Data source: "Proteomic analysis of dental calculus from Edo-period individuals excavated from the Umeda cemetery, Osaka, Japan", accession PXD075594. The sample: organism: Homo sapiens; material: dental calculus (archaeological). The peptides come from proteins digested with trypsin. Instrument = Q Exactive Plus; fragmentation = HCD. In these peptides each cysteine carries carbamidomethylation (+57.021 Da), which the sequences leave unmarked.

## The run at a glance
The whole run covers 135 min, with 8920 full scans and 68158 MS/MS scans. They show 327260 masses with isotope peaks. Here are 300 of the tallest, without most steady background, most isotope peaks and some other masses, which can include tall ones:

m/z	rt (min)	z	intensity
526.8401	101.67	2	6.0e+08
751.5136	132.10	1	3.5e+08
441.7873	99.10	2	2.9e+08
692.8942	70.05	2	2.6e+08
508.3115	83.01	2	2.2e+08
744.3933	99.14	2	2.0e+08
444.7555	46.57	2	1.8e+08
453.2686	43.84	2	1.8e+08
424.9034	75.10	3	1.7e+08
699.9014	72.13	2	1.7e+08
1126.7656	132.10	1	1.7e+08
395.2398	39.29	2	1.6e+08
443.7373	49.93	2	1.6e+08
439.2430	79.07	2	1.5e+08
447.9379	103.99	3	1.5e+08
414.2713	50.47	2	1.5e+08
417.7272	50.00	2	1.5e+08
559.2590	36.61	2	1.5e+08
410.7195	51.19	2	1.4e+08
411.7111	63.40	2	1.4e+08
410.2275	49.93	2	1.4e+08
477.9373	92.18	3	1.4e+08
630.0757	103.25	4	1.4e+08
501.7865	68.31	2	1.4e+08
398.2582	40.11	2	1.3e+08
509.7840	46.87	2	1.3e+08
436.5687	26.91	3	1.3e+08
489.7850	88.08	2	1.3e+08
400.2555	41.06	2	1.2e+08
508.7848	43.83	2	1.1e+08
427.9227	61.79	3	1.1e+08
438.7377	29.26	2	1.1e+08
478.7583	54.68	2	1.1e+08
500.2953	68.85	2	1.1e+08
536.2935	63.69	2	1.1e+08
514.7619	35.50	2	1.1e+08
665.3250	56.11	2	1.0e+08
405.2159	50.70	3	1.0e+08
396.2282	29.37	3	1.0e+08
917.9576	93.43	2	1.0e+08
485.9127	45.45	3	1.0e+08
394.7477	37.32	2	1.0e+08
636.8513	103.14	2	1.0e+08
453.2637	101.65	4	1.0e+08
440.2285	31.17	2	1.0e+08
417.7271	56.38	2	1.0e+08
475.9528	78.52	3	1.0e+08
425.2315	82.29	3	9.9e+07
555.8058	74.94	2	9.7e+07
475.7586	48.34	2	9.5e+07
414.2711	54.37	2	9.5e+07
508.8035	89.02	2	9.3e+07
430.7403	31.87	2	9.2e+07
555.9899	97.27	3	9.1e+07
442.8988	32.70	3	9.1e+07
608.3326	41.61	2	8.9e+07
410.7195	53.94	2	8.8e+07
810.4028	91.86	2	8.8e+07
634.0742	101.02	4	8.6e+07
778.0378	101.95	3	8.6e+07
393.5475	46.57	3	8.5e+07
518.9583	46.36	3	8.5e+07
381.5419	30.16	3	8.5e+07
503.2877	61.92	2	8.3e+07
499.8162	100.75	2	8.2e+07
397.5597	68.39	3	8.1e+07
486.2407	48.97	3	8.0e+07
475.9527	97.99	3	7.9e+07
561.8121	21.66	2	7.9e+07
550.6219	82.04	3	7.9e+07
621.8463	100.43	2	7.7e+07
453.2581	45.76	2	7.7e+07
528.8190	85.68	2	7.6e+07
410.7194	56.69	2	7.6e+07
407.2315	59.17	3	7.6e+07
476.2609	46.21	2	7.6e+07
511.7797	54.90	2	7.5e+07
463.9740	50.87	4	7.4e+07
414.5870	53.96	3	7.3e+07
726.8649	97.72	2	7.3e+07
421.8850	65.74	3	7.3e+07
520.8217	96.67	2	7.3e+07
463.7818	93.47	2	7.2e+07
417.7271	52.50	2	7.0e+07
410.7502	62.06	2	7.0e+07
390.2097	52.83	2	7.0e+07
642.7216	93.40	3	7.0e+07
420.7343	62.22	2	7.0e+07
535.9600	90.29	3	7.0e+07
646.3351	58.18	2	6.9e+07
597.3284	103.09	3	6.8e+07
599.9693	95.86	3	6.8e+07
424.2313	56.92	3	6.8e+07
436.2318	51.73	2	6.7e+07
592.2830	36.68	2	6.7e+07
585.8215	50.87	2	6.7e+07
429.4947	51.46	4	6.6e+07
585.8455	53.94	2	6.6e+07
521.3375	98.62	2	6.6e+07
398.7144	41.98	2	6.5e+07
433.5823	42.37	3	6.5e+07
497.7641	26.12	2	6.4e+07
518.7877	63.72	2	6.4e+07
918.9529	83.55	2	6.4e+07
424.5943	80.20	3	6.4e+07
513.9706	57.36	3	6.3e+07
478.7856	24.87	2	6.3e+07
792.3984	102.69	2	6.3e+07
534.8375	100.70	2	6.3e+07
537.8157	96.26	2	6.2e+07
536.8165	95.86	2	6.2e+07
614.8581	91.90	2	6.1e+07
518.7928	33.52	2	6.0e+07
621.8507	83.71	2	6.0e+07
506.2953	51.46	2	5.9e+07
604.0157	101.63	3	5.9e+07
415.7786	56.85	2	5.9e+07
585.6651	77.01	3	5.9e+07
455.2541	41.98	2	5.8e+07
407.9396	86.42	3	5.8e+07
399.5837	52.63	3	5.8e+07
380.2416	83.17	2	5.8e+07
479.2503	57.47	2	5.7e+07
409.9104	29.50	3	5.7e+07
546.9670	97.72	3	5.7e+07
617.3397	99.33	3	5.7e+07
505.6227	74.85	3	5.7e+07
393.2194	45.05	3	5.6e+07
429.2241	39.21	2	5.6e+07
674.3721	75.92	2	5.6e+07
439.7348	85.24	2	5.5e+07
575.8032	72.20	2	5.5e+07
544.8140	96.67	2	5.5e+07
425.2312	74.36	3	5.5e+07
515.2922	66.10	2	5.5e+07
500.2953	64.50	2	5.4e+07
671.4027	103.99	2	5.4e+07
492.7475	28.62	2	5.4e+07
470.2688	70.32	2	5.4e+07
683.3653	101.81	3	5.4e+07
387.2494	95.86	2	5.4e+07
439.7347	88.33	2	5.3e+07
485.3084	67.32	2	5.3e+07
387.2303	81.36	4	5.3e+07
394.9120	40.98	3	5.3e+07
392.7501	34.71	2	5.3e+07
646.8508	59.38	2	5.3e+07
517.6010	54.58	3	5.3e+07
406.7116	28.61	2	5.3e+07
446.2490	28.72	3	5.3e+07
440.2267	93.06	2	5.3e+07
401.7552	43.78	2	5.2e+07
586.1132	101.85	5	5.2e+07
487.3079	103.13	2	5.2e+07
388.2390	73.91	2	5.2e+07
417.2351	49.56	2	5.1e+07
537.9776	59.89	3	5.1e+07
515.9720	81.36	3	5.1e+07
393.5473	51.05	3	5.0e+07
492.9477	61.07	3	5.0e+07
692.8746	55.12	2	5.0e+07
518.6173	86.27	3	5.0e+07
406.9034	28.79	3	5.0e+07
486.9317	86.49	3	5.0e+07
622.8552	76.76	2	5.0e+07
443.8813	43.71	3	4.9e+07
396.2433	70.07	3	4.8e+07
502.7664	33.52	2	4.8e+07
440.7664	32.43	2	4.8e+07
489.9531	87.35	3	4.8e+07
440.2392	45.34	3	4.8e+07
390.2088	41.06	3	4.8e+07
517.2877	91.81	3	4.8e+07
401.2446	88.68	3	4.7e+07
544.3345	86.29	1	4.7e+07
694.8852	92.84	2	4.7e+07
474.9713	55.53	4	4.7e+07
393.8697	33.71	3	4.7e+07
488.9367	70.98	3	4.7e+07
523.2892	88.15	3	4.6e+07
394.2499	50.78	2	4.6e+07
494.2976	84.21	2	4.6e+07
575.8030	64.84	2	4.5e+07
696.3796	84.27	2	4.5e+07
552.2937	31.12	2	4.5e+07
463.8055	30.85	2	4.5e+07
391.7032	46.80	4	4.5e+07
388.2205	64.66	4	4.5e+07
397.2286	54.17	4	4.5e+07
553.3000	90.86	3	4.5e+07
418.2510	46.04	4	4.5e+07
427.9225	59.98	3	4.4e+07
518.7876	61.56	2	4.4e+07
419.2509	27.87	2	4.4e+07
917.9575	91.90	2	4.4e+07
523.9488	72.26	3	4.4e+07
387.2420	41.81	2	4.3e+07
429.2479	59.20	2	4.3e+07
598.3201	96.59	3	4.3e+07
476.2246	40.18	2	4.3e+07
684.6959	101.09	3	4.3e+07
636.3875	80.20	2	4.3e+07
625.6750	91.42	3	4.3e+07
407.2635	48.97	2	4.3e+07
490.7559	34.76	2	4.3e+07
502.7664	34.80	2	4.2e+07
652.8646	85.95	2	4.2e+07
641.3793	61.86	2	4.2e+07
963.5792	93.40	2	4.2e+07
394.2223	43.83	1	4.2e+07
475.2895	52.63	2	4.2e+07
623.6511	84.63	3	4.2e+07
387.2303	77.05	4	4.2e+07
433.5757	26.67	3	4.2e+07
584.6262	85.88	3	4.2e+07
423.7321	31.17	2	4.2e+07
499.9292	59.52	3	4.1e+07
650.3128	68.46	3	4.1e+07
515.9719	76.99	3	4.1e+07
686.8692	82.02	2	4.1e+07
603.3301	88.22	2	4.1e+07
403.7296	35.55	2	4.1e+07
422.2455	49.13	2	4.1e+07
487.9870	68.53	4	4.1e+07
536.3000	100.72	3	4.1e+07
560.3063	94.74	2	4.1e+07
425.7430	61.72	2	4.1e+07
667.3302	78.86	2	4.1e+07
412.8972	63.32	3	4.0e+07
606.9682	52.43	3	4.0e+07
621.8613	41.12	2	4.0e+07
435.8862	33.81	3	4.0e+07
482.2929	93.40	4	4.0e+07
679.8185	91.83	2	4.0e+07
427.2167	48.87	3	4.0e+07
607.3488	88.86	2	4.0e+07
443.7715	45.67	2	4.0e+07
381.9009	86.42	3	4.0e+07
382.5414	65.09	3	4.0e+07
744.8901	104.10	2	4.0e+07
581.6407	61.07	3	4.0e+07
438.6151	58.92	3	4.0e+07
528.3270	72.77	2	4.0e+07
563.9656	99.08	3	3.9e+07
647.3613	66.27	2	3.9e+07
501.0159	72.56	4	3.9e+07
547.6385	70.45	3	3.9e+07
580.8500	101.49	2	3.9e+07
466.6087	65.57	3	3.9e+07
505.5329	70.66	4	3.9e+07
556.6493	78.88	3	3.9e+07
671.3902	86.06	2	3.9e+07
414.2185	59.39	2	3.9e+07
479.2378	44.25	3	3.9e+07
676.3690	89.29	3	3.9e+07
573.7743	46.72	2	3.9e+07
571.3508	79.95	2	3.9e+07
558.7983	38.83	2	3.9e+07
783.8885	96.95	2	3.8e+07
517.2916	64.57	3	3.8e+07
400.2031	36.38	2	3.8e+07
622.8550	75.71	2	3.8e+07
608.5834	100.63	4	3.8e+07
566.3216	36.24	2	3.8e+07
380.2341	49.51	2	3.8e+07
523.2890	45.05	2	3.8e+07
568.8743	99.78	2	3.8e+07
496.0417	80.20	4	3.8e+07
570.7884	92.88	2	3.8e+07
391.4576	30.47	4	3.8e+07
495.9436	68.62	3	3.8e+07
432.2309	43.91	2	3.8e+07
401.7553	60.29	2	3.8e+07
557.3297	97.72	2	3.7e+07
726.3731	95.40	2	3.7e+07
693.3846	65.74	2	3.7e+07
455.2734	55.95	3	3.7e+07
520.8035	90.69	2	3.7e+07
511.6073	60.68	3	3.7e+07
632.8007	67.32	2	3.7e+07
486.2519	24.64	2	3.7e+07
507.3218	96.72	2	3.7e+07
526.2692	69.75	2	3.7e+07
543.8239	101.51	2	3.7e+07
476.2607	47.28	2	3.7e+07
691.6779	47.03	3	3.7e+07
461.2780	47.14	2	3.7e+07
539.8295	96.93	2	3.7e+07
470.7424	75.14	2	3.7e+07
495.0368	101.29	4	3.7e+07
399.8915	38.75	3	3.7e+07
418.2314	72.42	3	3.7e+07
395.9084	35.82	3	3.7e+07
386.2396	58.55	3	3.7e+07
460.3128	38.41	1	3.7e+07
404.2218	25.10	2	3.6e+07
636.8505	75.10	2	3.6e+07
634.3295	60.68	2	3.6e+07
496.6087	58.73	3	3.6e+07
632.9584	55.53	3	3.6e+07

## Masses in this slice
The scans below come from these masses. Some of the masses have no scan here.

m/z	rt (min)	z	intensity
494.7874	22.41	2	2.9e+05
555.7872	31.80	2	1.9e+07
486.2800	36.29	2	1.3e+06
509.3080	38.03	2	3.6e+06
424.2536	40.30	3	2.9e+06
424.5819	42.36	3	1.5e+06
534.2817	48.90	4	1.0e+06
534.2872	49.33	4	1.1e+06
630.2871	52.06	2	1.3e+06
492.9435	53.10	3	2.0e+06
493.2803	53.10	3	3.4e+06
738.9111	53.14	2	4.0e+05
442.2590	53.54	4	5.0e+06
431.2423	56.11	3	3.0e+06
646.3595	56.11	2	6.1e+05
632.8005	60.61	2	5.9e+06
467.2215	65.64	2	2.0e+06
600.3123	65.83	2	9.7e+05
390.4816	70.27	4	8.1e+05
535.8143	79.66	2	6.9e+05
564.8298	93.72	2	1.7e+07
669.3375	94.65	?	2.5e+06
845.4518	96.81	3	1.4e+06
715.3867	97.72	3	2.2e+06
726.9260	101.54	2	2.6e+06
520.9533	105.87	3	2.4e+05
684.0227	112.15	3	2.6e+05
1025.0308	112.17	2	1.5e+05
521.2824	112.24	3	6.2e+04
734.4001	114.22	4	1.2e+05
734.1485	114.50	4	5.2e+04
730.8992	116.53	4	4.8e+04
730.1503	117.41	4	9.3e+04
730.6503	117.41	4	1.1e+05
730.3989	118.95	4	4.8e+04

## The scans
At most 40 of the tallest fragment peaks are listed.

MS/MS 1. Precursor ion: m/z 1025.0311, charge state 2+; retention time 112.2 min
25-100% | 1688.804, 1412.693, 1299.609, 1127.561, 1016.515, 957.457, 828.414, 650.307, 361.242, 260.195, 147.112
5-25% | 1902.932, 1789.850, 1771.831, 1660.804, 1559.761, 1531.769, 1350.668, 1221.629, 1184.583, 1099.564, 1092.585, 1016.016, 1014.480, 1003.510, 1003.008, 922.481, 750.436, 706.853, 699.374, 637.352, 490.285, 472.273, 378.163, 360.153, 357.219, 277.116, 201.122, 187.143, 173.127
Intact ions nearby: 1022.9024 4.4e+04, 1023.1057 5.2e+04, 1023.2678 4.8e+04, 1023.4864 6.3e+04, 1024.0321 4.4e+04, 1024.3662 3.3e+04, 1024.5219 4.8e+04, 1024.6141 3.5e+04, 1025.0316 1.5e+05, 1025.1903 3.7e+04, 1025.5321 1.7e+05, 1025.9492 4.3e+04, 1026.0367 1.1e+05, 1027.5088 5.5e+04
Putative peptide: TVRENVEEGLGDIFETLK [99%]
Explained peaks:
- 1299.609: b12
- 147.112: y1
- 1412.693: b13
- 361.242: y3
- 1016.515: p-NH3++
- 957.457: b8
- 828.414: b7
- 260.195: y2
- 650.307: b12++
- 1688.804: b15
- 1127.561: b10
- 637.352: y5
- 750.436: y6
- 1016.016: p-H2O++
- 1559.761: b14
- 1014.480: b9
- 490.285: y4
- 360.153: int FET-H2O
- 699.374: b6
- 1092.585: y10
- 277.116: int FE
- 1789.850: b16
- 922.481: y8
- 1184.583: b11
- 1902.932: b17
- 201.122: b2
- 1099.564: a10
- 173.127: a2
- 378.163: int FET
- 1221.629: y11
- 1771.831: b16-H2O
- 1660.804: a15
- 357.219: b3
- 472.273: y4-H2O
- 1531.769: a14
- 706.853: b13++
- 1350.668: y12

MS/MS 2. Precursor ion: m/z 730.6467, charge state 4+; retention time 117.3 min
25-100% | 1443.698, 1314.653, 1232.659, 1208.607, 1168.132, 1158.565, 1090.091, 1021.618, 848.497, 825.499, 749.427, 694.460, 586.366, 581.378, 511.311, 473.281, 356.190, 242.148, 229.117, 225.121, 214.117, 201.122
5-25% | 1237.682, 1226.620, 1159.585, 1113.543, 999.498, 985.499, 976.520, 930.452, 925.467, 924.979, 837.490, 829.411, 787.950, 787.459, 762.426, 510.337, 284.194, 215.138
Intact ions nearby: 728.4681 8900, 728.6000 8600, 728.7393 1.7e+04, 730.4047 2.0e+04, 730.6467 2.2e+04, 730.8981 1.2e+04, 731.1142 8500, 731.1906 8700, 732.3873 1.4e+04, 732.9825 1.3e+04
Putative peptide: IQNVEGVEVTRIN[Deamidated]DLTDPVMLAHLLK picked at isotope +1 [90%]
Explained peaks:
- 825.499: y7
- 242.148: b2
- 1021.618: y9
- 511.311: y9++
- 694.460: y6
- 201.122: int VT
- 356.190: b3
- 1090.091: y19++
- 1232.659: y22++
- 225.121: b2-NH3
- 581.378: y5
- 1168.132: y21++
- 214.117: int NV
- 1208.607: b11-NH3
- 229.117: int VE
- 510.337: y4
- 1237.682: y11
- 215.138: int LT

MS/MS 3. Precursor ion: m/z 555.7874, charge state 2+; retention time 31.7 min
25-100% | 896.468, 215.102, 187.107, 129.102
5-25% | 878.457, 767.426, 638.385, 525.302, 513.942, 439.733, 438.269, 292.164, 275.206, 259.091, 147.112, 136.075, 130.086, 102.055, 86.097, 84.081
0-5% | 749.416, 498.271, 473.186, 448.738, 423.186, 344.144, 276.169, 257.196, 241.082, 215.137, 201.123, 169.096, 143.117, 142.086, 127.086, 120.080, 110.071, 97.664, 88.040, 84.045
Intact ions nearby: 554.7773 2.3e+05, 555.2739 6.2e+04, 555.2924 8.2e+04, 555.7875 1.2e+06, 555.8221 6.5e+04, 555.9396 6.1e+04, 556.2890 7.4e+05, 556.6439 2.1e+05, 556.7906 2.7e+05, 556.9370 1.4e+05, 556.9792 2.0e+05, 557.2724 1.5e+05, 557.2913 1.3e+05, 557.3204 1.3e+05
Putative peptide: DVEELSYKK [99%]
Explained peaks:
- 187.107: a2
- 129.102: y1-H2O
- 896.468: y7
- 215.102: b2
- 84.081: immonium K-NH3
- 767.426: y6
- 439.733: y7-H2O++
- 525.302: y4
- 86.097: immonium L/I
- 147.112: y1
- 638.385: y5
- 275.206: y2
- 136.075: immonium Y
- 259.091: int EE
- 292.164: int YK
- 878.457: y7-H2O
- 102.055: immonium E
- 130.086: y1-NH3
- 438.269: y3
- 344.144: b3
- 749.416: y6-H2O
- 473.186: b4
- 84.045: immonium E-H2O
- 201.123: int LS
- 88.040: a1
- 448.738: y7++
- 498.271: y8++
- 241.082: int EE-H2O
- 257.196: y2-H2O

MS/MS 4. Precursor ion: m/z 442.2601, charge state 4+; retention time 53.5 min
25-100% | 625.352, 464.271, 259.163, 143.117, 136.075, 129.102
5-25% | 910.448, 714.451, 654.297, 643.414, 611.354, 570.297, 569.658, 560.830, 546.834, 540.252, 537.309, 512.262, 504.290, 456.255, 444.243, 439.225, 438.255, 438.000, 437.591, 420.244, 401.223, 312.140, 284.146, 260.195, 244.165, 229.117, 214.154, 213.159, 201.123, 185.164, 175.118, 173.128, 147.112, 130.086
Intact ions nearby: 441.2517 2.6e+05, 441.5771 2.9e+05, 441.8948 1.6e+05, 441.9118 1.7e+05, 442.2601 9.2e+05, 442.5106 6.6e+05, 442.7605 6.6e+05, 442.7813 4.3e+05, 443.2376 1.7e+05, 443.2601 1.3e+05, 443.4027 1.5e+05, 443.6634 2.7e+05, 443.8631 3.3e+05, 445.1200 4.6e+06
Putative peptide: RALDNIRPALEVRSR [99%]
Explained peaks:
- 259.163: y4++
- 625.352: b11++
- 464.271: y8++
- 201.123: int LD-CO
- 437.591: y11+++
- 456.255: b4
- 438.255: p-NH3++++ isotope
- 537.309: y14+++
- 175.118: y1
- 438.000: p-NH3++++
- 560.830: b10++
- 570.297: b5
- 504.290: b9++
- 401.223: y3-NH3
- 229.117: int LD
- 439.225: b4-NH3
- 420.244: b7++

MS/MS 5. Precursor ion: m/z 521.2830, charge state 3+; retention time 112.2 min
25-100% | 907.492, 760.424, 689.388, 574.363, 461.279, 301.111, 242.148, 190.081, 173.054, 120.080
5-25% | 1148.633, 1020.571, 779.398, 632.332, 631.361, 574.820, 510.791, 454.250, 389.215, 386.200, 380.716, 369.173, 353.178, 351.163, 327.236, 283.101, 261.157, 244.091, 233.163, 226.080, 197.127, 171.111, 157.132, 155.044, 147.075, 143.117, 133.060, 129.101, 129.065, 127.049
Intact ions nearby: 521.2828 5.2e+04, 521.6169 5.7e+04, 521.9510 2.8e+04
Putative peptide: GN[Deamidated]QLGALFADITRGK [95%]
Explained peaks:
- 760.424: y7
- 907.492: y8
- 242.148: int QL
- 689.388: y6
- 173.054: b2
- 120.080: immonium F
- 574.363: y5
- 301.111: b3
- 461.279: y4
- 454.250: y8++
- 244.091: int N[Deamidated]Q
- 171.111: int LG
- 574.820: y11++
- 283.101: b3-H2O
- 510.791: y9++
- 233.163: int LF-CO
- 1020.571: y9
- 129.065: int GA
- 143.117: int LG-CO
- 631.361: y12++
- 129.101: y1-H2O
- 389.215: int GALF
- 261.157: int LF
- 155.044: b2-H2O
- 1148.633: y11
- 380.716: y7++

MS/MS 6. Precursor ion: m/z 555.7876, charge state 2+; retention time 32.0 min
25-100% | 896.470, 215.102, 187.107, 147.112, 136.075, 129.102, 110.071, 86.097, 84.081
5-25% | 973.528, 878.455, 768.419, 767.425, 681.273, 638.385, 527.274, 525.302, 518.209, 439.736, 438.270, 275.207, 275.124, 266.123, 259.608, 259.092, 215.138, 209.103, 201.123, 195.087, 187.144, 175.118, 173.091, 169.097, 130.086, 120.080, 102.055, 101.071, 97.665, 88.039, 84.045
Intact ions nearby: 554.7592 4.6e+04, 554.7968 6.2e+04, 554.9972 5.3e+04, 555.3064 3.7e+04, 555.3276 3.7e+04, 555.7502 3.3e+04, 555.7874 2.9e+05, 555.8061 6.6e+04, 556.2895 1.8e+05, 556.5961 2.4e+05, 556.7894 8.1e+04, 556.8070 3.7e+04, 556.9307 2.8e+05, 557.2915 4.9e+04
Same precursor as scan 3 and at about the same time. Recurring here: that scan's b2, y1, y2, y3, y4, y5, y6 and y7.
Putative peptide: DVEELSYKK [99%]
Explained peaks:
- 187.107: a2
- 129.102: y1-H2O
- 86.097: immonium L/I
- 84.081: immonium K-NH3
- 136.075: immonium Y
- 147.112: y1
- 896.470: y7
- 215.102: b2
- 130.086: y1-NH3
- 102.055: immonium E
- 525.302: y4
- 767.425: y6
- 638.385: y5
- 84.045: immonium E-H2O
- 439.736: y7-H2O++
- 275.207: y2
- 88.039: a1
- 201.123: int LS
- 438.270: y3
- 259.092: int EE
- 878.455: y7-H2O

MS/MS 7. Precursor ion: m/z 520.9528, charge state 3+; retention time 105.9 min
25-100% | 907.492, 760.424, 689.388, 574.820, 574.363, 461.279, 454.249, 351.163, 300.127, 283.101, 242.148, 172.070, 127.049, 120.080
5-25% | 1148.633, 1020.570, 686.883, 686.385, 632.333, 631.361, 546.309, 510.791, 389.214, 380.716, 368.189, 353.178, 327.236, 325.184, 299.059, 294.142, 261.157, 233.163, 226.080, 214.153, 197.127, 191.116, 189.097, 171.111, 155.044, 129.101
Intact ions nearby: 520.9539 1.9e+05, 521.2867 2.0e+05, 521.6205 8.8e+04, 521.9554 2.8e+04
Against scan 5, the neutral mass is about 0.99 Da lighter. Recurring here: scan 5's y7++, y8, y8++, y9, y9++, y11, y11++ and y12++. Shifted by that mass: that scan's b2 to 172.070, b3 to 300.127.
Putative peptide: GNQLGALFADITRGK [99%]
Explained peaks:
- 760.424: y7
- 907.492: y8
- 689.388: y6
- 242.148: int QL
- 120.080: immonium F
- 574.363: y5
- 172.070: b2
- 574.820: y11++
- 283.101: b3-NH3
- 454.249: y8++
- 461.279: y4
- 300.127: b3
- 155.044: b2-NH3
- 510.791: y9++
- 233.163: int LF-CO
- 1020.570: y9
- 129.101: y1-H2O
- 214.153: int QL-CO
- 171.111: int LG
- 631.361: y12++
- 686.883: y13-NH3++
- 380.716: y7++
- 1148.633: y11
- 261.157: int LF
- 686.385: y13-H2O++
- 546.309: y10++
- 389.214: int GALF

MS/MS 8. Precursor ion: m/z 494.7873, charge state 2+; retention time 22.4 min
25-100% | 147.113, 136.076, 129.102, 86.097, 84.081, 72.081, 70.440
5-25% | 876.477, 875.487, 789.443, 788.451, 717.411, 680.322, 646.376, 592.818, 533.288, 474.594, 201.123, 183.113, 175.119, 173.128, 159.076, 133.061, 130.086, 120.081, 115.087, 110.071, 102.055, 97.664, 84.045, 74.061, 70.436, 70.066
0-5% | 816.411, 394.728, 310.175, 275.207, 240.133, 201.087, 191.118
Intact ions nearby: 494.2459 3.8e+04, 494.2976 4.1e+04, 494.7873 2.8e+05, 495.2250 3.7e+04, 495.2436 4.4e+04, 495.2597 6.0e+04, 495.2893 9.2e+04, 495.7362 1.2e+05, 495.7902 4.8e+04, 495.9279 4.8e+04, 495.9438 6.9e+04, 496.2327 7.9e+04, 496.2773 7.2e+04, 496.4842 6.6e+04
Putative peptide: LSAALQ[Deamidated]EKK [98%]
Explained peaks:
- 86.097: immonium L/I
- 129.102: y1-H2O
- 84.081: immonium K-NH3
- 147.113: y1
- 173.128: a2
- 130.086: y1-NH3
- 788.451: y7
- 201.123: b2
- 875.487: y8
- 102.055: immonium E
- 84.045: immonium E-H2O
- 646.376: y5
- 717.411: y6
- 183.113: b2-H2O
- 533.288: y4
- 275.207: y2
- 394.728: y7++

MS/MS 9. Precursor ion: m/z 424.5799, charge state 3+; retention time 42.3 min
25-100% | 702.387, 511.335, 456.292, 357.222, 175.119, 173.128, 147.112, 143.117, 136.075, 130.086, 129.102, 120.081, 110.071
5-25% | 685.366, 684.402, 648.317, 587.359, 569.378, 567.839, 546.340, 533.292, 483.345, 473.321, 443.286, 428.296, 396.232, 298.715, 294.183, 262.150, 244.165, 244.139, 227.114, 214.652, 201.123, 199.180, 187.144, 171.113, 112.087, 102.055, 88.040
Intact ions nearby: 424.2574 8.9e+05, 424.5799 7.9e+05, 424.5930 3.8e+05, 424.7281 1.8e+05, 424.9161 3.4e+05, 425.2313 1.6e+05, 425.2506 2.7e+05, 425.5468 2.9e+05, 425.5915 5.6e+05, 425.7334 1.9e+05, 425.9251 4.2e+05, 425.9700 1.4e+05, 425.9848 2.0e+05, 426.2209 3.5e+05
Putative peptide: IIRGALDTQ[Deamidated]GVK [75%]
Explained peaks:
- 129.102: y1-H2O
- 147.112: y1
- 130.086: y1-NH3
- 511.335: b5
- 648.317: y6
- 199.180: a2
- 533.292: y5
- 88.040: immonium D
- 112.087: immonium R-NH3

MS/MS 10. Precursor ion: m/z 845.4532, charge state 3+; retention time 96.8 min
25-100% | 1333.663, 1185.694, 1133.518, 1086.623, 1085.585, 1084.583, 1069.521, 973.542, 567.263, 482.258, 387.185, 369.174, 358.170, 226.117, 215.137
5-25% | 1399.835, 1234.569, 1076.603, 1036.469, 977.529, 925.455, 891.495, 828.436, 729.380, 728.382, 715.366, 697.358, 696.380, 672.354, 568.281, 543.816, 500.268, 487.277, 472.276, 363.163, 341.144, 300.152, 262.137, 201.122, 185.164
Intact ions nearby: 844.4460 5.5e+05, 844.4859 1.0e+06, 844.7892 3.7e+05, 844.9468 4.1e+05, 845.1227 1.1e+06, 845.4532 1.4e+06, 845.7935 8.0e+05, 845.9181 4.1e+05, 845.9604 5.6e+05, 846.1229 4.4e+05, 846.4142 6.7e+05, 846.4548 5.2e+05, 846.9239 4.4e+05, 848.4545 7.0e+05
Putative peptide: VLLRAYGAEIVLTPGSAGM[Oxidation]QGAVDK picked at isotope +2 [90%]
Explained peaks:
- 973.542: b9
- 1133.518: y12
- 1086.623: b10
- 1069.521: y12-CH4SO
- 1185.694: b11
- 567.263: y12++
- 487.277: b9++
- 1399.835: b13
- 543.816: b10++
- 363.163: int AYGA
- 1234.569: y13
- 1036.469: y11
- 185.164: a2
- 262.137: y2

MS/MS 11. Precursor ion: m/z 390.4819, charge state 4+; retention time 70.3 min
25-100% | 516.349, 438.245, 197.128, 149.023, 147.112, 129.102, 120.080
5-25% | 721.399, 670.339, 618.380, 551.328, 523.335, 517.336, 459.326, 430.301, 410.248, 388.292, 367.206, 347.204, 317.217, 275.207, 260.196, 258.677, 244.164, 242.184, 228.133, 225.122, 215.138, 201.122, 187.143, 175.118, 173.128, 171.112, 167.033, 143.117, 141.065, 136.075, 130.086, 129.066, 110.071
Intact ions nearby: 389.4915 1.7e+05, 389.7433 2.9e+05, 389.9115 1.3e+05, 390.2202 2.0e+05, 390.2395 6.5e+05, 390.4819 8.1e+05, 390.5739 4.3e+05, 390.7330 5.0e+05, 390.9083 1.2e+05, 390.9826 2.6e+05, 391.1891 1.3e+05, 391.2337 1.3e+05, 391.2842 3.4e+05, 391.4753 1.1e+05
Putative peptide: ELETLKTN[Deamidated]LGALKK [70%]
Explained peaks:
- 129.102: y1-H2O
- 147.112: y1
- 516.349: y5
- 130.086: y1-NH3
- 215.138: a2
- 275.207: y2
- 388.292: y3
- 459.326: y4
- 225.122: b2-H2O
- 258.677: y5++

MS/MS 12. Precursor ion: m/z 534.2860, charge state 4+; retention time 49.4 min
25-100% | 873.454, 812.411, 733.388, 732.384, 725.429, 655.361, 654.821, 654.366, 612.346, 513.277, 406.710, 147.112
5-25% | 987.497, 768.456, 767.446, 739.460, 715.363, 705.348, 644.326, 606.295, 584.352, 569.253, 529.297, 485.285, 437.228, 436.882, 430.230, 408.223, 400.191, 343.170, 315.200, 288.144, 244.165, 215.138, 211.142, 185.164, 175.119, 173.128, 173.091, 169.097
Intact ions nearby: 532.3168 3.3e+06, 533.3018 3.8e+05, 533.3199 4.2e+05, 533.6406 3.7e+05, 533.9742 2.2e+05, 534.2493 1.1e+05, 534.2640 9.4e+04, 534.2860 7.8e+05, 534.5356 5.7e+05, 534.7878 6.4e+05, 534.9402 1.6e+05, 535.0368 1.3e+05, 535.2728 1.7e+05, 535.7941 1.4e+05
Putative peptide: RADGIVITPSHNPPRDGGFK [99%]
Explained peaks:
- 612.346: b6
- 513.277: b5
- 873.454: y8
- 654.821: y12++
- 147.112: y1
- 725.429: b7
- 987.497: y9
- 584.352: a6
- 343.170: b3
- 705.348: y13++
- 606.295: y11++
- 408.223: y4
- 485.285: a5
- 400.191: b4
- 436.882: y12+++
- 437.228: y8++

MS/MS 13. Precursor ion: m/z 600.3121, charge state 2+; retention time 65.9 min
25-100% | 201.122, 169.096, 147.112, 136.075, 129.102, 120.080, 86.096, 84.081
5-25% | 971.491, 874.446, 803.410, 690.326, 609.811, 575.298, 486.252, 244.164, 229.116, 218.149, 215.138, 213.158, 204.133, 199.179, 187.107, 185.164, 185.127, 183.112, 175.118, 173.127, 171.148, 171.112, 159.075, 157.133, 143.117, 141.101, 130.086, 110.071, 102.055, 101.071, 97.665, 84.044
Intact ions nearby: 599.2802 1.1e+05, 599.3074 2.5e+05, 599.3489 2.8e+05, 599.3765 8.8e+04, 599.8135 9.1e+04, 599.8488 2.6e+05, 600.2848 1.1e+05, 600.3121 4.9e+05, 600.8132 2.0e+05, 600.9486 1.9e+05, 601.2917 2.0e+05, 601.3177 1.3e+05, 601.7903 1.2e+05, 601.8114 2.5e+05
Putative peptide: EVPALDDELAK [99%]
Explained peaks:
- 86.096: immonium L/I
- 129.102: y1-H2O
- 84.081: immonium K-NH3
- 201.122: a2
- 147.112: y1
- 169.096: int PA
- 690.326: y6
- 803.410: y7
- 141.101: int PA-CO
- 130.086: y1-NH3
- 486.252: y9++
- 102.055: a1
- 874.446: y8
- 84.044: immonium E-H2O
- 157.133: int AL-CO
- 971.491: y9
- 575.298: y5
- 185.127: int AL
- 229.116: b2
- 218.149: y2

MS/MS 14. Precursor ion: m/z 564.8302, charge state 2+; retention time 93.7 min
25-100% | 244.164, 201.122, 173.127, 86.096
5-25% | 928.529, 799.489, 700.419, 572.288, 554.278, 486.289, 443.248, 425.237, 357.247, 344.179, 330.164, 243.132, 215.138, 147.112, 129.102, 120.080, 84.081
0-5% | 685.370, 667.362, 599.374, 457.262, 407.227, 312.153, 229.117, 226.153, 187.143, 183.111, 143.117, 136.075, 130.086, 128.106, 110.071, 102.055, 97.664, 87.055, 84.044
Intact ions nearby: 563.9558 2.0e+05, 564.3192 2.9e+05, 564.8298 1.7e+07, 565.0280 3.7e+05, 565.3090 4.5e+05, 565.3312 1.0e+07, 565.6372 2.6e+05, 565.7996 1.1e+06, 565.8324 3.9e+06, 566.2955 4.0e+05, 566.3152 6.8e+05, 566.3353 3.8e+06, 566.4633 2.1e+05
Putative peptide: SIEVTIEIPK [99%]
Explained peaks:
- 173.127: a2
- 201.122: b2
- 86.096: immonium L/I
- 244.164: y2
- 330.164: b3
- 928.529: y8
- 700.419: y6
- 344.179: int TIE
- 129.102: y1-H2O
- 443.248: int IEVT
- 799.489: y7
- 215.138: int TI
- 84.081: immonium K-NH3
- 147.112: y1
- 357.247: y3
- 486.289: y4
- 243.132: int IE
- 312.153: b3-H2O
- 226.153: y2-H2O
- 102.055: immonium E
- 599.374: y5
- 187.143: int TI-CO
- 183.111: b2-H2O
- 457.262: int TIEI
- 84.044: immonium E-H2O
- 229.117: int EV
- 130.086: y1-NH3

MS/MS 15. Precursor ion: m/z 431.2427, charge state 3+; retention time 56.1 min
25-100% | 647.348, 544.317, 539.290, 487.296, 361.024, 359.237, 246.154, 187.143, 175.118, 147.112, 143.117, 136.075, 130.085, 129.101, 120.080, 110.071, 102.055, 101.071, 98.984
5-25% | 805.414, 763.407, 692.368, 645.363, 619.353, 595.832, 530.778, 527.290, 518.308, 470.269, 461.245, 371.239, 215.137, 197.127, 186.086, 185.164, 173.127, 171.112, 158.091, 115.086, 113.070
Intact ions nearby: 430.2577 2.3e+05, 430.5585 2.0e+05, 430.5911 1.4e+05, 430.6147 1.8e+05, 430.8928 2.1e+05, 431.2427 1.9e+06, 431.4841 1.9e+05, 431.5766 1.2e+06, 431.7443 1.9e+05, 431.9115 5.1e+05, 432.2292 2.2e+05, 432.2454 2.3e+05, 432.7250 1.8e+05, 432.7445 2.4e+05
Putative peptide: TIRFETGQLAR [99%]
Explained peaks:
- 187.143: a2
- 120.080: immonium F
- 359.237: y3
- 175.118: y1
- 544.317: y5
- 246.154: y2
- 647.348: b5
- 539.290: y9++
- 101.071: immonium Q
- 487.296: y4
- 102.055: immonium E
- 530.778: y9-NH3++
- 470.269: y4-NH3
- 197.127: b2-H2O
- 527.290: y5-NH3
- 595.832: y10++
- 619.353: a5
- 461.245: y8++
- 518.308: b4
- 186.086: int GQ
- 371.239: b3
- 805.414: b7
- 215.137: b2
- 645.363: y6
- 158.091: y1-NH3

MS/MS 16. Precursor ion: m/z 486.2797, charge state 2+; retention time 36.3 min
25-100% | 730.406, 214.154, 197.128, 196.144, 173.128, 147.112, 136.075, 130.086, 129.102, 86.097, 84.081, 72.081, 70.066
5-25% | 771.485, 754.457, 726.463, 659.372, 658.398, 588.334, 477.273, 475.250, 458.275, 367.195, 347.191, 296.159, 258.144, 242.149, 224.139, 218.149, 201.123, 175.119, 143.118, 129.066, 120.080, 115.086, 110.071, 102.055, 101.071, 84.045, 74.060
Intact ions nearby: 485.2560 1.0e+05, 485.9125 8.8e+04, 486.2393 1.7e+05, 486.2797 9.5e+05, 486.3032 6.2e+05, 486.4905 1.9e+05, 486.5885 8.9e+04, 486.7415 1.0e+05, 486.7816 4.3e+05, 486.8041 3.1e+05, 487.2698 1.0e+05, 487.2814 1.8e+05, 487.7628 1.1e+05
Putative peptide: QIAALQAEK [99%]
Explained peaks:
- 86.097: immonium L/I
- 129.102: y1-H2O
- 147.112: y1
- 84.081: immonium K-NH3
- 130.086: y1-NH3
- 730.406: y7
- 214.154: a2
- 477.273: p-H2O++
- 588.334: y5
- 296.159: b3-NH3
- 102.055: immonium E
- 101.071: a1
- 659.372: y6
- 84.045: immonium E-H2O
- 347.191: y3
- 475.250: y4
- 242.149: b2
- 258.144: y2-H2O
- 224.139: b2-H2O
- 367.195: b4-NH3

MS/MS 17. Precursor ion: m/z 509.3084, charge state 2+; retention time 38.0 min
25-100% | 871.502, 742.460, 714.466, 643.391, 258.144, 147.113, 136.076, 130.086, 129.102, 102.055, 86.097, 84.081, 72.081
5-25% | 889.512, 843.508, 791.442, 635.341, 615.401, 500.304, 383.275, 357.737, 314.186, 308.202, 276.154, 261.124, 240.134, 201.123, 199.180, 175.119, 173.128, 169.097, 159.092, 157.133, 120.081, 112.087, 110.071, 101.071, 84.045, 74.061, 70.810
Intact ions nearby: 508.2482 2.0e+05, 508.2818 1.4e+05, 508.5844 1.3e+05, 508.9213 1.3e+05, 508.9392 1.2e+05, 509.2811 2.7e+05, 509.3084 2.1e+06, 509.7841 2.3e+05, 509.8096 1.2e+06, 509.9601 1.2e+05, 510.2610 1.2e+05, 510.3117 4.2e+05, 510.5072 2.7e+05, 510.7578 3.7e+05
Putative peptide: LLRPYVEK [99%]
Explained peaks:
- 129.102: y1-H2O
- 147.113: y1
- 86.097: immonium L/I
- 84.081: immonium K-NH3
- 130.086: y1-NH3
- 72.081: immonium V
- 871.502: b7
- 742.460: b6
- 714.466: a6
- 258.144: y2-H2O
- 102.055: immonium E
- 643.391: b5
- 136.076: immonium Y
- 843.508: a7
- 383.275: b3
- 84.045: immonium E-H2O
- 276.154: y2
- 199.180: a2
- 635.341: y5
- 500.304: p-H2O++
- 112.087: immonium R-NH3
- 261.124: int PY
- 791.442: y6

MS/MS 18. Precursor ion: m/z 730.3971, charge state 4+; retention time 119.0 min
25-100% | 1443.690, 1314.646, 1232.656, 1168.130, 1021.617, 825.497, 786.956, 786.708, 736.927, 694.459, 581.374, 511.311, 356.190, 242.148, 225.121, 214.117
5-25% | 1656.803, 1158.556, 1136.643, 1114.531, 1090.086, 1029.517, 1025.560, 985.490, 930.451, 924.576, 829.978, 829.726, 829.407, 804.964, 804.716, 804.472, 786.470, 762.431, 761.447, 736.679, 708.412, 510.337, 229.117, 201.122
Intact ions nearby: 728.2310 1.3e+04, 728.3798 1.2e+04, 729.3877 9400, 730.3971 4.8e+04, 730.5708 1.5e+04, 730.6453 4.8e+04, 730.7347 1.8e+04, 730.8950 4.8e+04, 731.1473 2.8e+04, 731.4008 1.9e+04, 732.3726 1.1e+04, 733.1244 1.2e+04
Putative peptide: IQNVEGVEVTRIN[Deamidated]DLTDPVMLAHLLK [85%]
Explained peaks:
- 825.497: y7
- 1021.617: y9
- 242.148: b2
- 511.311: y9++
- 694.459: y6
- 356.190: b3
- 1232.656: y22++
- 581.374: y5
- 1168.130: y21++
- 225.121: b2-NH3
- 214.117: int NV
- 1090.086: y19++
- 510.337: y4
- 1136.643: y10
- 201.122: int VT
- 229.117: int VE
- 1025.560: y18++

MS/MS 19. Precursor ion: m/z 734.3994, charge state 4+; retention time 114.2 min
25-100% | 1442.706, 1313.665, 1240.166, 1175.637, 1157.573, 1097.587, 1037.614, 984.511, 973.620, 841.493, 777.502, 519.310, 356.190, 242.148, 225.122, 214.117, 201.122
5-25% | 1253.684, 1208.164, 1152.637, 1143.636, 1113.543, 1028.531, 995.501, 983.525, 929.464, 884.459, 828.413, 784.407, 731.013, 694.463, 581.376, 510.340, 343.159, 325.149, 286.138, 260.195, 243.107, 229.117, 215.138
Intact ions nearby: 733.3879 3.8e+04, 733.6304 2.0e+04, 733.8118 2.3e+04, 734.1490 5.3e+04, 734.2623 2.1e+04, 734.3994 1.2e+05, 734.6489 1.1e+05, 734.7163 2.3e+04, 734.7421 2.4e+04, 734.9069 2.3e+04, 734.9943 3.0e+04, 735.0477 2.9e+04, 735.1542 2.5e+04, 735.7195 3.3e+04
Putative peptide: IQNVEGVEVTRINDLTDPVM[Oxidation]LAHLLK picked at isotope +1 [98%]
Explained peaks:
- 242.148: b2
- 1037.614: y9
- 519.310: y9++
- 841.493: y7
- 356.190: b3
- 973.620: y9-CH4SO
- 214.117: int NV
- 225.122: b2-NH3
- 1097.587: y19++
- 201.122: int VT
- 1175.637: y21++
- 1240.166: y22++
- 229.117: int VE
- 581.376: y5
- 510.340: y4
- 694.463: y6
- 1253.684: y11
- 1152.637: y10
- 286.138: int VEG
- 260.195: y2
- 1208.164: y22-CH4SO++
- 343.159: int NVE
- 784.407: b14++
- 1143.636: y21-CH4SO++
- 325.149: int NVE-H2O
- 243.107: int QN
- 215.138: int LT

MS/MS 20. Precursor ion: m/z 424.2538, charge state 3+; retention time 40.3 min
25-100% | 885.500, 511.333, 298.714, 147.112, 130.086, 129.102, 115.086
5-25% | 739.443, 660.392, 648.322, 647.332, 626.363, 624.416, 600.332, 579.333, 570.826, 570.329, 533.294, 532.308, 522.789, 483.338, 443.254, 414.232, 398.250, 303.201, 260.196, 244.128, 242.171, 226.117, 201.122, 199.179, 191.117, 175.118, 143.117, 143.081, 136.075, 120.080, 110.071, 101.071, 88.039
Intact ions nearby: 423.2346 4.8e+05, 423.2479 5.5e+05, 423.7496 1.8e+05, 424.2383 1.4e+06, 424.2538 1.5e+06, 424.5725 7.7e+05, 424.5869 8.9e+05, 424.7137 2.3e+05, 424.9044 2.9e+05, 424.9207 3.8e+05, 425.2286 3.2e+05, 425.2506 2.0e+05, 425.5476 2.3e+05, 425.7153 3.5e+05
Putative peptide: IIRGALDTQGVK [99%]
Explained peaks:
- 129.102: y1-H2O
- 511.333: b5
- 147.112: y1
- 130.086: y1-NH3
- 483.338: a5
- 647.332: y6
- 303.201: y3
- 579.333: y11++
- 532.308: y5
- 739.443: b7
- 199.179: a2
- 414.232: y4-NH3
- 624.416: b6
- 570.826: y11-H2O++ isotope
- 398.250: int IRGA
- 570.329: y11-H2O++
- 522.789: y10++
- 88.039: immonium D
- 101.071: immonium Q

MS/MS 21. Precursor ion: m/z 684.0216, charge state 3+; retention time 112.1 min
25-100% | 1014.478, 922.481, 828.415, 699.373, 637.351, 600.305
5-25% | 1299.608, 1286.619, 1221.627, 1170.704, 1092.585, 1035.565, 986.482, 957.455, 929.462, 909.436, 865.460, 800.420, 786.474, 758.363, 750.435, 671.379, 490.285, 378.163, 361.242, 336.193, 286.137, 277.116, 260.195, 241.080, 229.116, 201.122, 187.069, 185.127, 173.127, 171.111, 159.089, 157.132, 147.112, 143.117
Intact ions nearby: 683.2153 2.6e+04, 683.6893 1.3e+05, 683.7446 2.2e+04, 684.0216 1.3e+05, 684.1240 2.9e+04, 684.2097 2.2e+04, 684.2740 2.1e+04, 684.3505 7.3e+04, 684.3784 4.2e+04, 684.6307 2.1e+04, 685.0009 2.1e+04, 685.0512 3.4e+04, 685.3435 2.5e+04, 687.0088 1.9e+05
Putative peptide: TVRENVEEGLGDIFETLK picked at isotope +1 [99%]
Explained peaks:
- 1014.478: b9
- 922.481: y8
- 699.373: b6
- 828.415: b7
- 637.351: y5
- 600.305: b5
- 750.435: y6
- 671.379: a6
- 957.455: b8
- 361.242: y3
- 865.460: y7
- 147.112: y1
- 1092.585: y10
- 143.117: int GL-CO
- 173.127: a2
- 490.285: y4
- 201.122: b2
- 286.137: int LGD
- 260.195: y2
- 171.111: int GL
- 800.420: a7
- 1299.608: b12
- 986.482: a9
- 1221.627: y11
- 929.462: a8
- 1035.565: y9
- 378.163: int FET
- 277.116: int FE
- 229.116: int VE
- 187.069: int EG

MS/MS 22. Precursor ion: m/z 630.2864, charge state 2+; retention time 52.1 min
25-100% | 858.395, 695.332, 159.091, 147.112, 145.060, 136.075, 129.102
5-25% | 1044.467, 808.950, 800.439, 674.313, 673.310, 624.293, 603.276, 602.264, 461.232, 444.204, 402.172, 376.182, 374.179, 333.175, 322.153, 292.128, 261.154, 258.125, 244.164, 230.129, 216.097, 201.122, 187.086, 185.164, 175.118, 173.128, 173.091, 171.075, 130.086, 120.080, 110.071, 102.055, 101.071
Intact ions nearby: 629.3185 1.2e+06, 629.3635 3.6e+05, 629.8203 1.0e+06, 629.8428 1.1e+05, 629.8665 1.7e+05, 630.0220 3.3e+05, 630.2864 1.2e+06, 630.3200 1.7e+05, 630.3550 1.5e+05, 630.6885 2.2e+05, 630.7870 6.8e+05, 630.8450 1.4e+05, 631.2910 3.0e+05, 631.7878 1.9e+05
Putative peptide: SGAWYAYNGE[Methyl]K [50%]
Explained peaks:
- 159.091: immonium W
- 858.395: y7
- 129.102: y1-H2O
- 695.332: y6
- 147.112: y1
- 136.075: immonium Y
- 145.060: b2
- 624.293: y5
- 216.097: b3
- 130.086: y1-NH3
- 461.232: y4
- 1044.467: y8
- 444.204: y4-NH3
- 402.172: b4
- 258.125: int AW
- 374.179: a4
- 230.129: int AW-CO

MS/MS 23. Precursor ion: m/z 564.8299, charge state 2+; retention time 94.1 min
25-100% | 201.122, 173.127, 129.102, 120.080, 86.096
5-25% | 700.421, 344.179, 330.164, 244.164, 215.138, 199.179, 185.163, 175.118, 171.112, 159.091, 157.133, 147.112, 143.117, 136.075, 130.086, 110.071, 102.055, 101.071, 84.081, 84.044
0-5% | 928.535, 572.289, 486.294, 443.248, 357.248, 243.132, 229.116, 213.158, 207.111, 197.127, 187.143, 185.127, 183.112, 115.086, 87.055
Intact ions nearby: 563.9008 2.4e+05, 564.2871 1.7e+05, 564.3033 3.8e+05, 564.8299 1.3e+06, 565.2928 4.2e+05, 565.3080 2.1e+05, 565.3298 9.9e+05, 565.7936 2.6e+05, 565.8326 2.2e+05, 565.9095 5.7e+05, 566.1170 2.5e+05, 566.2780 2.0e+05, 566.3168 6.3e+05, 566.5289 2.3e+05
Same precursor as scan 14 and at about the same time. The peaks in common include that scan's b2, b3, y1, y2, y3, y4, y6 and y8.
Putative peptide: SIEVTIEIPK [99%]
Explained peaks:
- 86.096: immonium L/I
- 173.127: a2
- 129.102: y1-H2O
- 201.122: b2
- 84.081: immonium K-NH3
- 244.164: y2
- 147.112: y1
- 130.086: y1-NH3
- 102.055: immonium E
- 84.044: immonium E-H2O
- 330.164: b3
- 215.138: int TI
- 700.421: y6
- 344.179: int TIE
- 187.143: int TI-CO
- 928.535: y8
- 243.132: int IE
- 183.112: b2-H2O
- 443.248: int IEVT
- 357.248: y3
- 197.127: int TI-H2O
- 486.294: y4
- 229.116: int EV

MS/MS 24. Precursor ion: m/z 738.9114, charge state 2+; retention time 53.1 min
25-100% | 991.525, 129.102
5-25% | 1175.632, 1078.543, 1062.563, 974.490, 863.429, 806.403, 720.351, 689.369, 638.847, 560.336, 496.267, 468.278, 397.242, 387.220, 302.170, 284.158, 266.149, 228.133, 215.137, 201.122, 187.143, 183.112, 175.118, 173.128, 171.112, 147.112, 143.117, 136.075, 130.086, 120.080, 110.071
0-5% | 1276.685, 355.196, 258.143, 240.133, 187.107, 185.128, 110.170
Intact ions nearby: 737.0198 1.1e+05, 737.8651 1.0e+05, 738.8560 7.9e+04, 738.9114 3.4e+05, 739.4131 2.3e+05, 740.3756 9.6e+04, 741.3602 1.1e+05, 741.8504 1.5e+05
Putative peptide: VTTLAPFASRGTQK [90%]
Explained peaks:
- 991.525: y9
- 129.102: y1-H2O
- 1062.563: y10
- 284.158: b3-H2O
- 147.112: y1
- 496.267: y9++
- 215.137: int TL
- 120.080: immonium F
- 130.086: y1-NH3
- 387.220: int TTLA
- 201.122: b2
- 302.170: b3
- 397.242: b4-H2O
- 183.112: b2-H2O
- 173.128: a2
- 638.847: y12++
- 689.369: y13++
- 468.278: b5-H2O
- 974.490: y9-NH3
- 1175.632: y11
- 187.143: int TL-CO
- 258.143: y2-NH3
- 185.128: int LA
- 1276.685: y12

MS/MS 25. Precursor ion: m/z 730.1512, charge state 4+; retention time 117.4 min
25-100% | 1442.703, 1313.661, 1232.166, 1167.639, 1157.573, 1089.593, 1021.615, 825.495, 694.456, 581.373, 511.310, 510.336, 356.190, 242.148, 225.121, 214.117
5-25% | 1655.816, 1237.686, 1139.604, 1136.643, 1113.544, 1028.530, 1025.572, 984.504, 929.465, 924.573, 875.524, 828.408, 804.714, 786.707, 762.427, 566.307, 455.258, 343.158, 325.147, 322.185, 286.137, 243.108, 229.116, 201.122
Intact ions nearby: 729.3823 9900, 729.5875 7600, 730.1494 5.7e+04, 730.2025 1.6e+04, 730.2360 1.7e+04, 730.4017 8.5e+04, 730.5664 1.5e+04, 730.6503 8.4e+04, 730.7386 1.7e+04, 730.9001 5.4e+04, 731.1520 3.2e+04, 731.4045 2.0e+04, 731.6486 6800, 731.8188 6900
Against scan 18, this peptide measures about 0.98 Da lighter. Recurring here: that scan's b3, y4, y5, y6, y7, y9, y9++ and y10. Moved by the same mass, divided by the ion's charge: scan 18's y19++ to 1089.593, y21++ to 1167.639, y22++ to 1232.166.
Putative peptide: IQNVEGVEVTRINDLTDPVMLAHLLK [99%]
Explained peaks:
- 825.495: y7
- 1021.615: y9
- 242.148: b2
- 511.310: y9++
- 694.456: y6
- 356.190: b3
- 581.373: y5
- 1232.166: y22++
- 214.117: int NV
- 225.121: b2-NH3
- 510.336: y4
- 1167.639: y21++
- 1089.593: y19++
- 1136.643: y10
- 1237.686: y11
- 343.158: int NVE
- 229.116: int VE
- 201.122: int VT
- 286.137: int VEG
- 325.147: int NVE-H2O
- 243.108: int QN
- 322.185: int LAH
- 455.258: b4

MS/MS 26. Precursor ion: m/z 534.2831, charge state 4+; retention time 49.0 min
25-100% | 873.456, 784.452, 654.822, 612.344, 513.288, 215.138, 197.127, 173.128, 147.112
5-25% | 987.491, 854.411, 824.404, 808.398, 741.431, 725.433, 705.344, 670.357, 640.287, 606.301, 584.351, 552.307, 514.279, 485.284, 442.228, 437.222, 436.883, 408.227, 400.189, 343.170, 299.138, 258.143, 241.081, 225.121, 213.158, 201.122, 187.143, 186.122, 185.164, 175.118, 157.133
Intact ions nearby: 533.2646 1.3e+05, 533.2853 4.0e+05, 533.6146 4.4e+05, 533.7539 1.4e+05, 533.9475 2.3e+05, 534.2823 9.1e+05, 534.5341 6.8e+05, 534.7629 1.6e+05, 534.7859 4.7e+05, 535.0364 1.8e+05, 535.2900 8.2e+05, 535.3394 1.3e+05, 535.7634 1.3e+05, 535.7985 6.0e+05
The same precursor as scan 12 and at about the same time. The peaks in common include scan 12's y4, y8, y8++, y9, y11++, y12++, y12+++ and y13++.
Putative peptide: RADGIVITPSHNPPRDGGFK [99%]
Explained peaks:
- 612.344: b6
- 147.112: y1
- 654.822: y12++
- 873.456: y8
- 343.170: b3
- 725.433: b7
- 606.301: y11++
- 987.491: y9
- 584.351: a6
- 705.344: y13++
- 437.222: y8++
- 400.189: b4
- 408.227: y4
- 436.883: y12+++

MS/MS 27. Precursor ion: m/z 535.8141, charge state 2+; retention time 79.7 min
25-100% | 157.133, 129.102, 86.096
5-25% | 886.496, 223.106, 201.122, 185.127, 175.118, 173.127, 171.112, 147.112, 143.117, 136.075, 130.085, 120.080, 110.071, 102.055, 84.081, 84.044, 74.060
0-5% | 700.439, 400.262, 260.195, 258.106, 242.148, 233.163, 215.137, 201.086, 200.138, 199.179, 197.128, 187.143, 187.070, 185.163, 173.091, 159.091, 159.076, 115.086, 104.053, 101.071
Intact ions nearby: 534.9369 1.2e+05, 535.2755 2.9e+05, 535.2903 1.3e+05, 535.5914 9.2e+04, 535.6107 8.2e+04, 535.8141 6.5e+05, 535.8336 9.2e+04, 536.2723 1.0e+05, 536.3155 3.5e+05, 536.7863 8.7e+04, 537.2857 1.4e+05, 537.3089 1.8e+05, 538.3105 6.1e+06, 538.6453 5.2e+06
Putative peptide: ALGEALANAKI [90%]
Explained peaks:
- 86.096: immonium L/I
- 157.133: a2
- 84.081: immonium K-NH3
- 185.127: b2
- 102.055: immonium E
- 84.044: immonium E-H2O
- 886.496: y9
- 260.195: y2
- 258.106: int GEA
- 700.439: y7
- 242.148: b3

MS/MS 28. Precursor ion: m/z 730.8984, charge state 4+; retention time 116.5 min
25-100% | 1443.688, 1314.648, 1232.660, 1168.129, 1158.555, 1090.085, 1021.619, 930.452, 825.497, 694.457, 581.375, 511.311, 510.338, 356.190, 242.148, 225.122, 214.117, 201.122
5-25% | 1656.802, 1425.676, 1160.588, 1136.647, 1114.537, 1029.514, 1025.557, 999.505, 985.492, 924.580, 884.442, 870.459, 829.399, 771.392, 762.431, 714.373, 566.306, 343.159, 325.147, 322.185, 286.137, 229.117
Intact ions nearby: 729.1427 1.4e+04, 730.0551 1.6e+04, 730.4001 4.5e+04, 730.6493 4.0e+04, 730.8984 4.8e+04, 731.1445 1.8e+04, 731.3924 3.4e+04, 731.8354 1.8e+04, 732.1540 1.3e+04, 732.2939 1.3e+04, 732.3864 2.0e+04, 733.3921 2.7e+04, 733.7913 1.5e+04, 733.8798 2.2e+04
Putative peptide: IQNVEGVEVTRIN[Deamidated]DLTDPVMLAHLLK picked at isotope +2 [90%]
Explained peaks:
- 825.497: y7
- 242.148: b2
- 1021.619: y9
- 511.311: y9++
- 694.457: y6
- 356.190: b3
- 214.117: int NV
- 581.375: y5
- 225.122: b2-NH3
- 1090.085: y19++
- 1232.660: y22++
- 1168.129: y21++
- 510.338: y4
- 201.122: int VT
- 1025.557: y18++
- 229.117: int VE
- 1136.647: y10
- 286.137: int VEG
- 1160.588: b21-H2O++
- 322.185: int LAH
- 343.159: int NVE
- 325.147: int NVE-H2O

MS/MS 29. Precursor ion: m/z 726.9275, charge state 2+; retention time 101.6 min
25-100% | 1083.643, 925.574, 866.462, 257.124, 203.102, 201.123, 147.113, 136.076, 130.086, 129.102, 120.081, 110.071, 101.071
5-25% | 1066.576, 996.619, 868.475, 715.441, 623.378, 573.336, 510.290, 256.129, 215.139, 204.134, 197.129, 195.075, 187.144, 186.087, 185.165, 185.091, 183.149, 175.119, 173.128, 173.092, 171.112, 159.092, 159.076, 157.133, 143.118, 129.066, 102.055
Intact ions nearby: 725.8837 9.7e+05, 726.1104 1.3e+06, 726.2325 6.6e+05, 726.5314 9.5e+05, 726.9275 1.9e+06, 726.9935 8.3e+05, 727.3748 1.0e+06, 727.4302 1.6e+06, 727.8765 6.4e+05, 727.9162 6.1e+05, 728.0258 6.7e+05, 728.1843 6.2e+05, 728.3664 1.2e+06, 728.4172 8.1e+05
Putative peptide: AGQLSAPIGLELVGK [99%]
Explained peaks:
- 129.102: y1-H2O
- 257.124: b3
- 925.574: y9
- 101.071: a2
- 147.113: y1
- 1083.643: y11
- 130.086: y1-NH3
- 129.066: b2
- 102.055: immonium E
- 623.378: int PIGLEL
- 204.134: y2
- 996.619: y10
- 256.129: int SAP
- 510.290: int PIGLE
- 715.441: y7

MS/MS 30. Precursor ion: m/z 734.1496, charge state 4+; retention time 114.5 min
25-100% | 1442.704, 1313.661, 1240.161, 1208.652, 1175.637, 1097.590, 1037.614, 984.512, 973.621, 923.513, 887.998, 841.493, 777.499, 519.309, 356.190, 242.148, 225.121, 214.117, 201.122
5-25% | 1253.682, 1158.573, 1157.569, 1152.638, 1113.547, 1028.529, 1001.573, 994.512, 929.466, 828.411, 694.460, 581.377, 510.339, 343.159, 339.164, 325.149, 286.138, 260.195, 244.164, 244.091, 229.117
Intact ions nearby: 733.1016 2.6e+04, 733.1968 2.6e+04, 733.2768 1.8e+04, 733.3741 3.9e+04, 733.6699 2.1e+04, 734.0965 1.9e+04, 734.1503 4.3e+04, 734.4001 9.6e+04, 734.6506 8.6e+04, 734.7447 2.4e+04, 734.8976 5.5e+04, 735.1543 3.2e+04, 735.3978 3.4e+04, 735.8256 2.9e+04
Relative to scan 25, the neutral mass is about 15.99 Da heavier. The peaks in common include that scan's b2, b3, y4, y5 and y6. Moved by the same mass, divided by the ion's charge: scan 25's y7 to 841.493, y9 to 1037.614, y9++ to 519.309, y10 to 1152.638, y11 to 1253.682.
Putative peptide: IQNVEGVEVTRINDLTDPVM[Oxidation]LAHLLK [99%]
Explained peaks:
- 242.148: b2
- 1037.614: y9
- 519.309: y9++
- 841.493: y7
- 356.190: b3
- 214.117: int NV
- 201.122: int VT
- 225.121: b2-NH3
- 1097.590: y19++
- 1240.161: y22++
- 1175.637: y21++
- 510.339: y4
- 694.460: y6
- 229.117: int VE
- 1152.638: y10
- 343.159: int NVE
- 581.377: y5
- 260.195: y2
- 339.164: b3-NH3
- 1253.682: y11
- 286.138: int VEG
- 325.149: int NVE-H2O

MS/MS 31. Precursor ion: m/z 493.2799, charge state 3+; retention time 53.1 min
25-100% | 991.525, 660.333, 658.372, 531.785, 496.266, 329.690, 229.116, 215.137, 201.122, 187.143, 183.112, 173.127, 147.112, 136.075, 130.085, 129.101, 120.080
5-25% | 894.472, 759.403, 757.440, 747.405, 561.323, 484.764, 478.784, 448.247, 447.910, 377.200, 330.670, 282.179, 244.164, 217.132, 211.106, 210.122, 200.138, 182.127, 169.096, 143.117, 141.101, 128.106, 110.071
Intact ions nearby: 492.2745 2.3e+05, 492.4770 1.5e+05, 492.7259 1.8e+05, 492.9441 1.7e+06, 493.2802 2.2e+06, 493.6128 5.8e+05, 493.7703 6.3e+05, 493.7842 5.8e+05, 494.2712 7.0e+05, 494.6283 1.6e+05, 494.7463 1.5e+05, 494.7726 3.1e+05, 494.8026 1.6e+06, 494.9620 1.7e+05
Putative peptide: VTTLAPFASRGTQK picked at isotope +1 [90%]
Explained peaks:
- 129.101: y1-H2O
- 496.266: y9++
- 201.122: b2
- 147.112: y1
- 991.525: y9
- 173.127: a2
- 130.085: y1-NH3
- 183.112: b2-H2O
- 187.143: int TL-CO
- 531.785: y10++
- 215.137: int TL
- 120.080: immonium F
- 747.405: y7
- 894.472: y8
- 169.096: int AP
- 282.179: int LAP
- 141.101: int AP-CO

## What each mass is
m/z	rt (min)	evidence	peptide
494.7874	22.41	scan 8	LSAALQ[Deamidated]EKK
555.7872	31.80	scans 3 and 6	DVEELSYKK
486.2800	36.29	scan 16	QIAALQAEK
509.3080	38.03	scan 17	LLRPYVEK
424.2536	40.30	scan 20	IIRGALDTQGVK
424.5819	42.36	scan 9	IIRGALDTQ[Deamidated]GVK (uncertain)
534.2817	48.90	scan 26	RADGIVITPSHNPPRDGGFK
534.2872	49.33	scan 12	RADGIVITPSHNPPRDGGFK
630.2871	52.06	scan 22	SGAWYAYNGE[Methyl]K (only a guess)
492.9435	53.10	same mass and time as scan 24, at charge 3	VTTLAPFASRGTQK
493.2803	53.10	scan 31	VTTLAPFASRGTQK picked at isotope +1
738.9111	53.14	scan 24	VTTLAPFASRGTQK
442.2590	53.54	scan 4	RALDNIRPALEVRSR
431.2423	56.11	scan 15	TIRFETGQLAR
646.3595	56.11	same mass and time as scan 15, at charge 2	TIRFETGQLAR
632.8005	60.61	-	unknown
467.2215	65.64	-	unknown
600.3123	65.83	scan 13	EVPALDDELAK
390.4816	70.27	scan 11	ELETLKTN[Deamidated]LGALKK (uncertain)
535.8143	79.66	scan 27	ALGEALANAKI
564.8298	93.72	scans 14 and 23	SIEVTIEIPK
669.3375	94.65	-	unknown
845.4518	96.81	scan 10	VLLRAYGAEIVLTPGSAGM[Oxidation]QGAVDK picked at isotope +2
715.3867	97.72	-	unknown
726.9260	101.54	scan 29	AGQLSAPIGLELVGK
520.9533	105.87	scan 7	GNQLGALFADITRGK
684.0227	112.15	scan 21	TVRENVEEGLGDIFETLK picked at isotope +1
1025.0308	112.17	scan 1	TVRENVEEGLGDIFETLK
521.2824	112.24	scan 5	GN[Deamidated]QLGALFADITRGK
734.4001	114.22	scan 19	IQNVEGVEVTRINDLTDPVM[Oxidation]LAHLLK picked at isotope +1
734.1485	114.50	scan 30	IQNVEGVEVTRINDLTDPVM[Oxidation]LAHLLK
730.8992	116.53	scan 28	IQNVEGVEVTRIN[Deamidated]DLTDPVMLAHLLK picked at isotope +2
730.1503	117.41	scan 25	IQNVEGVEVTRINDLTDPVMLAHLLK
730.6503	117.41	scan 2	IQNVEGVEVTRIN[Deamidated]DLTDPVMLAHLLK picked at isotope +1
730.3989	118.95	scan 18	IQNVEGVEVTRIN[Deamidated]DLTDPVMLAHLLK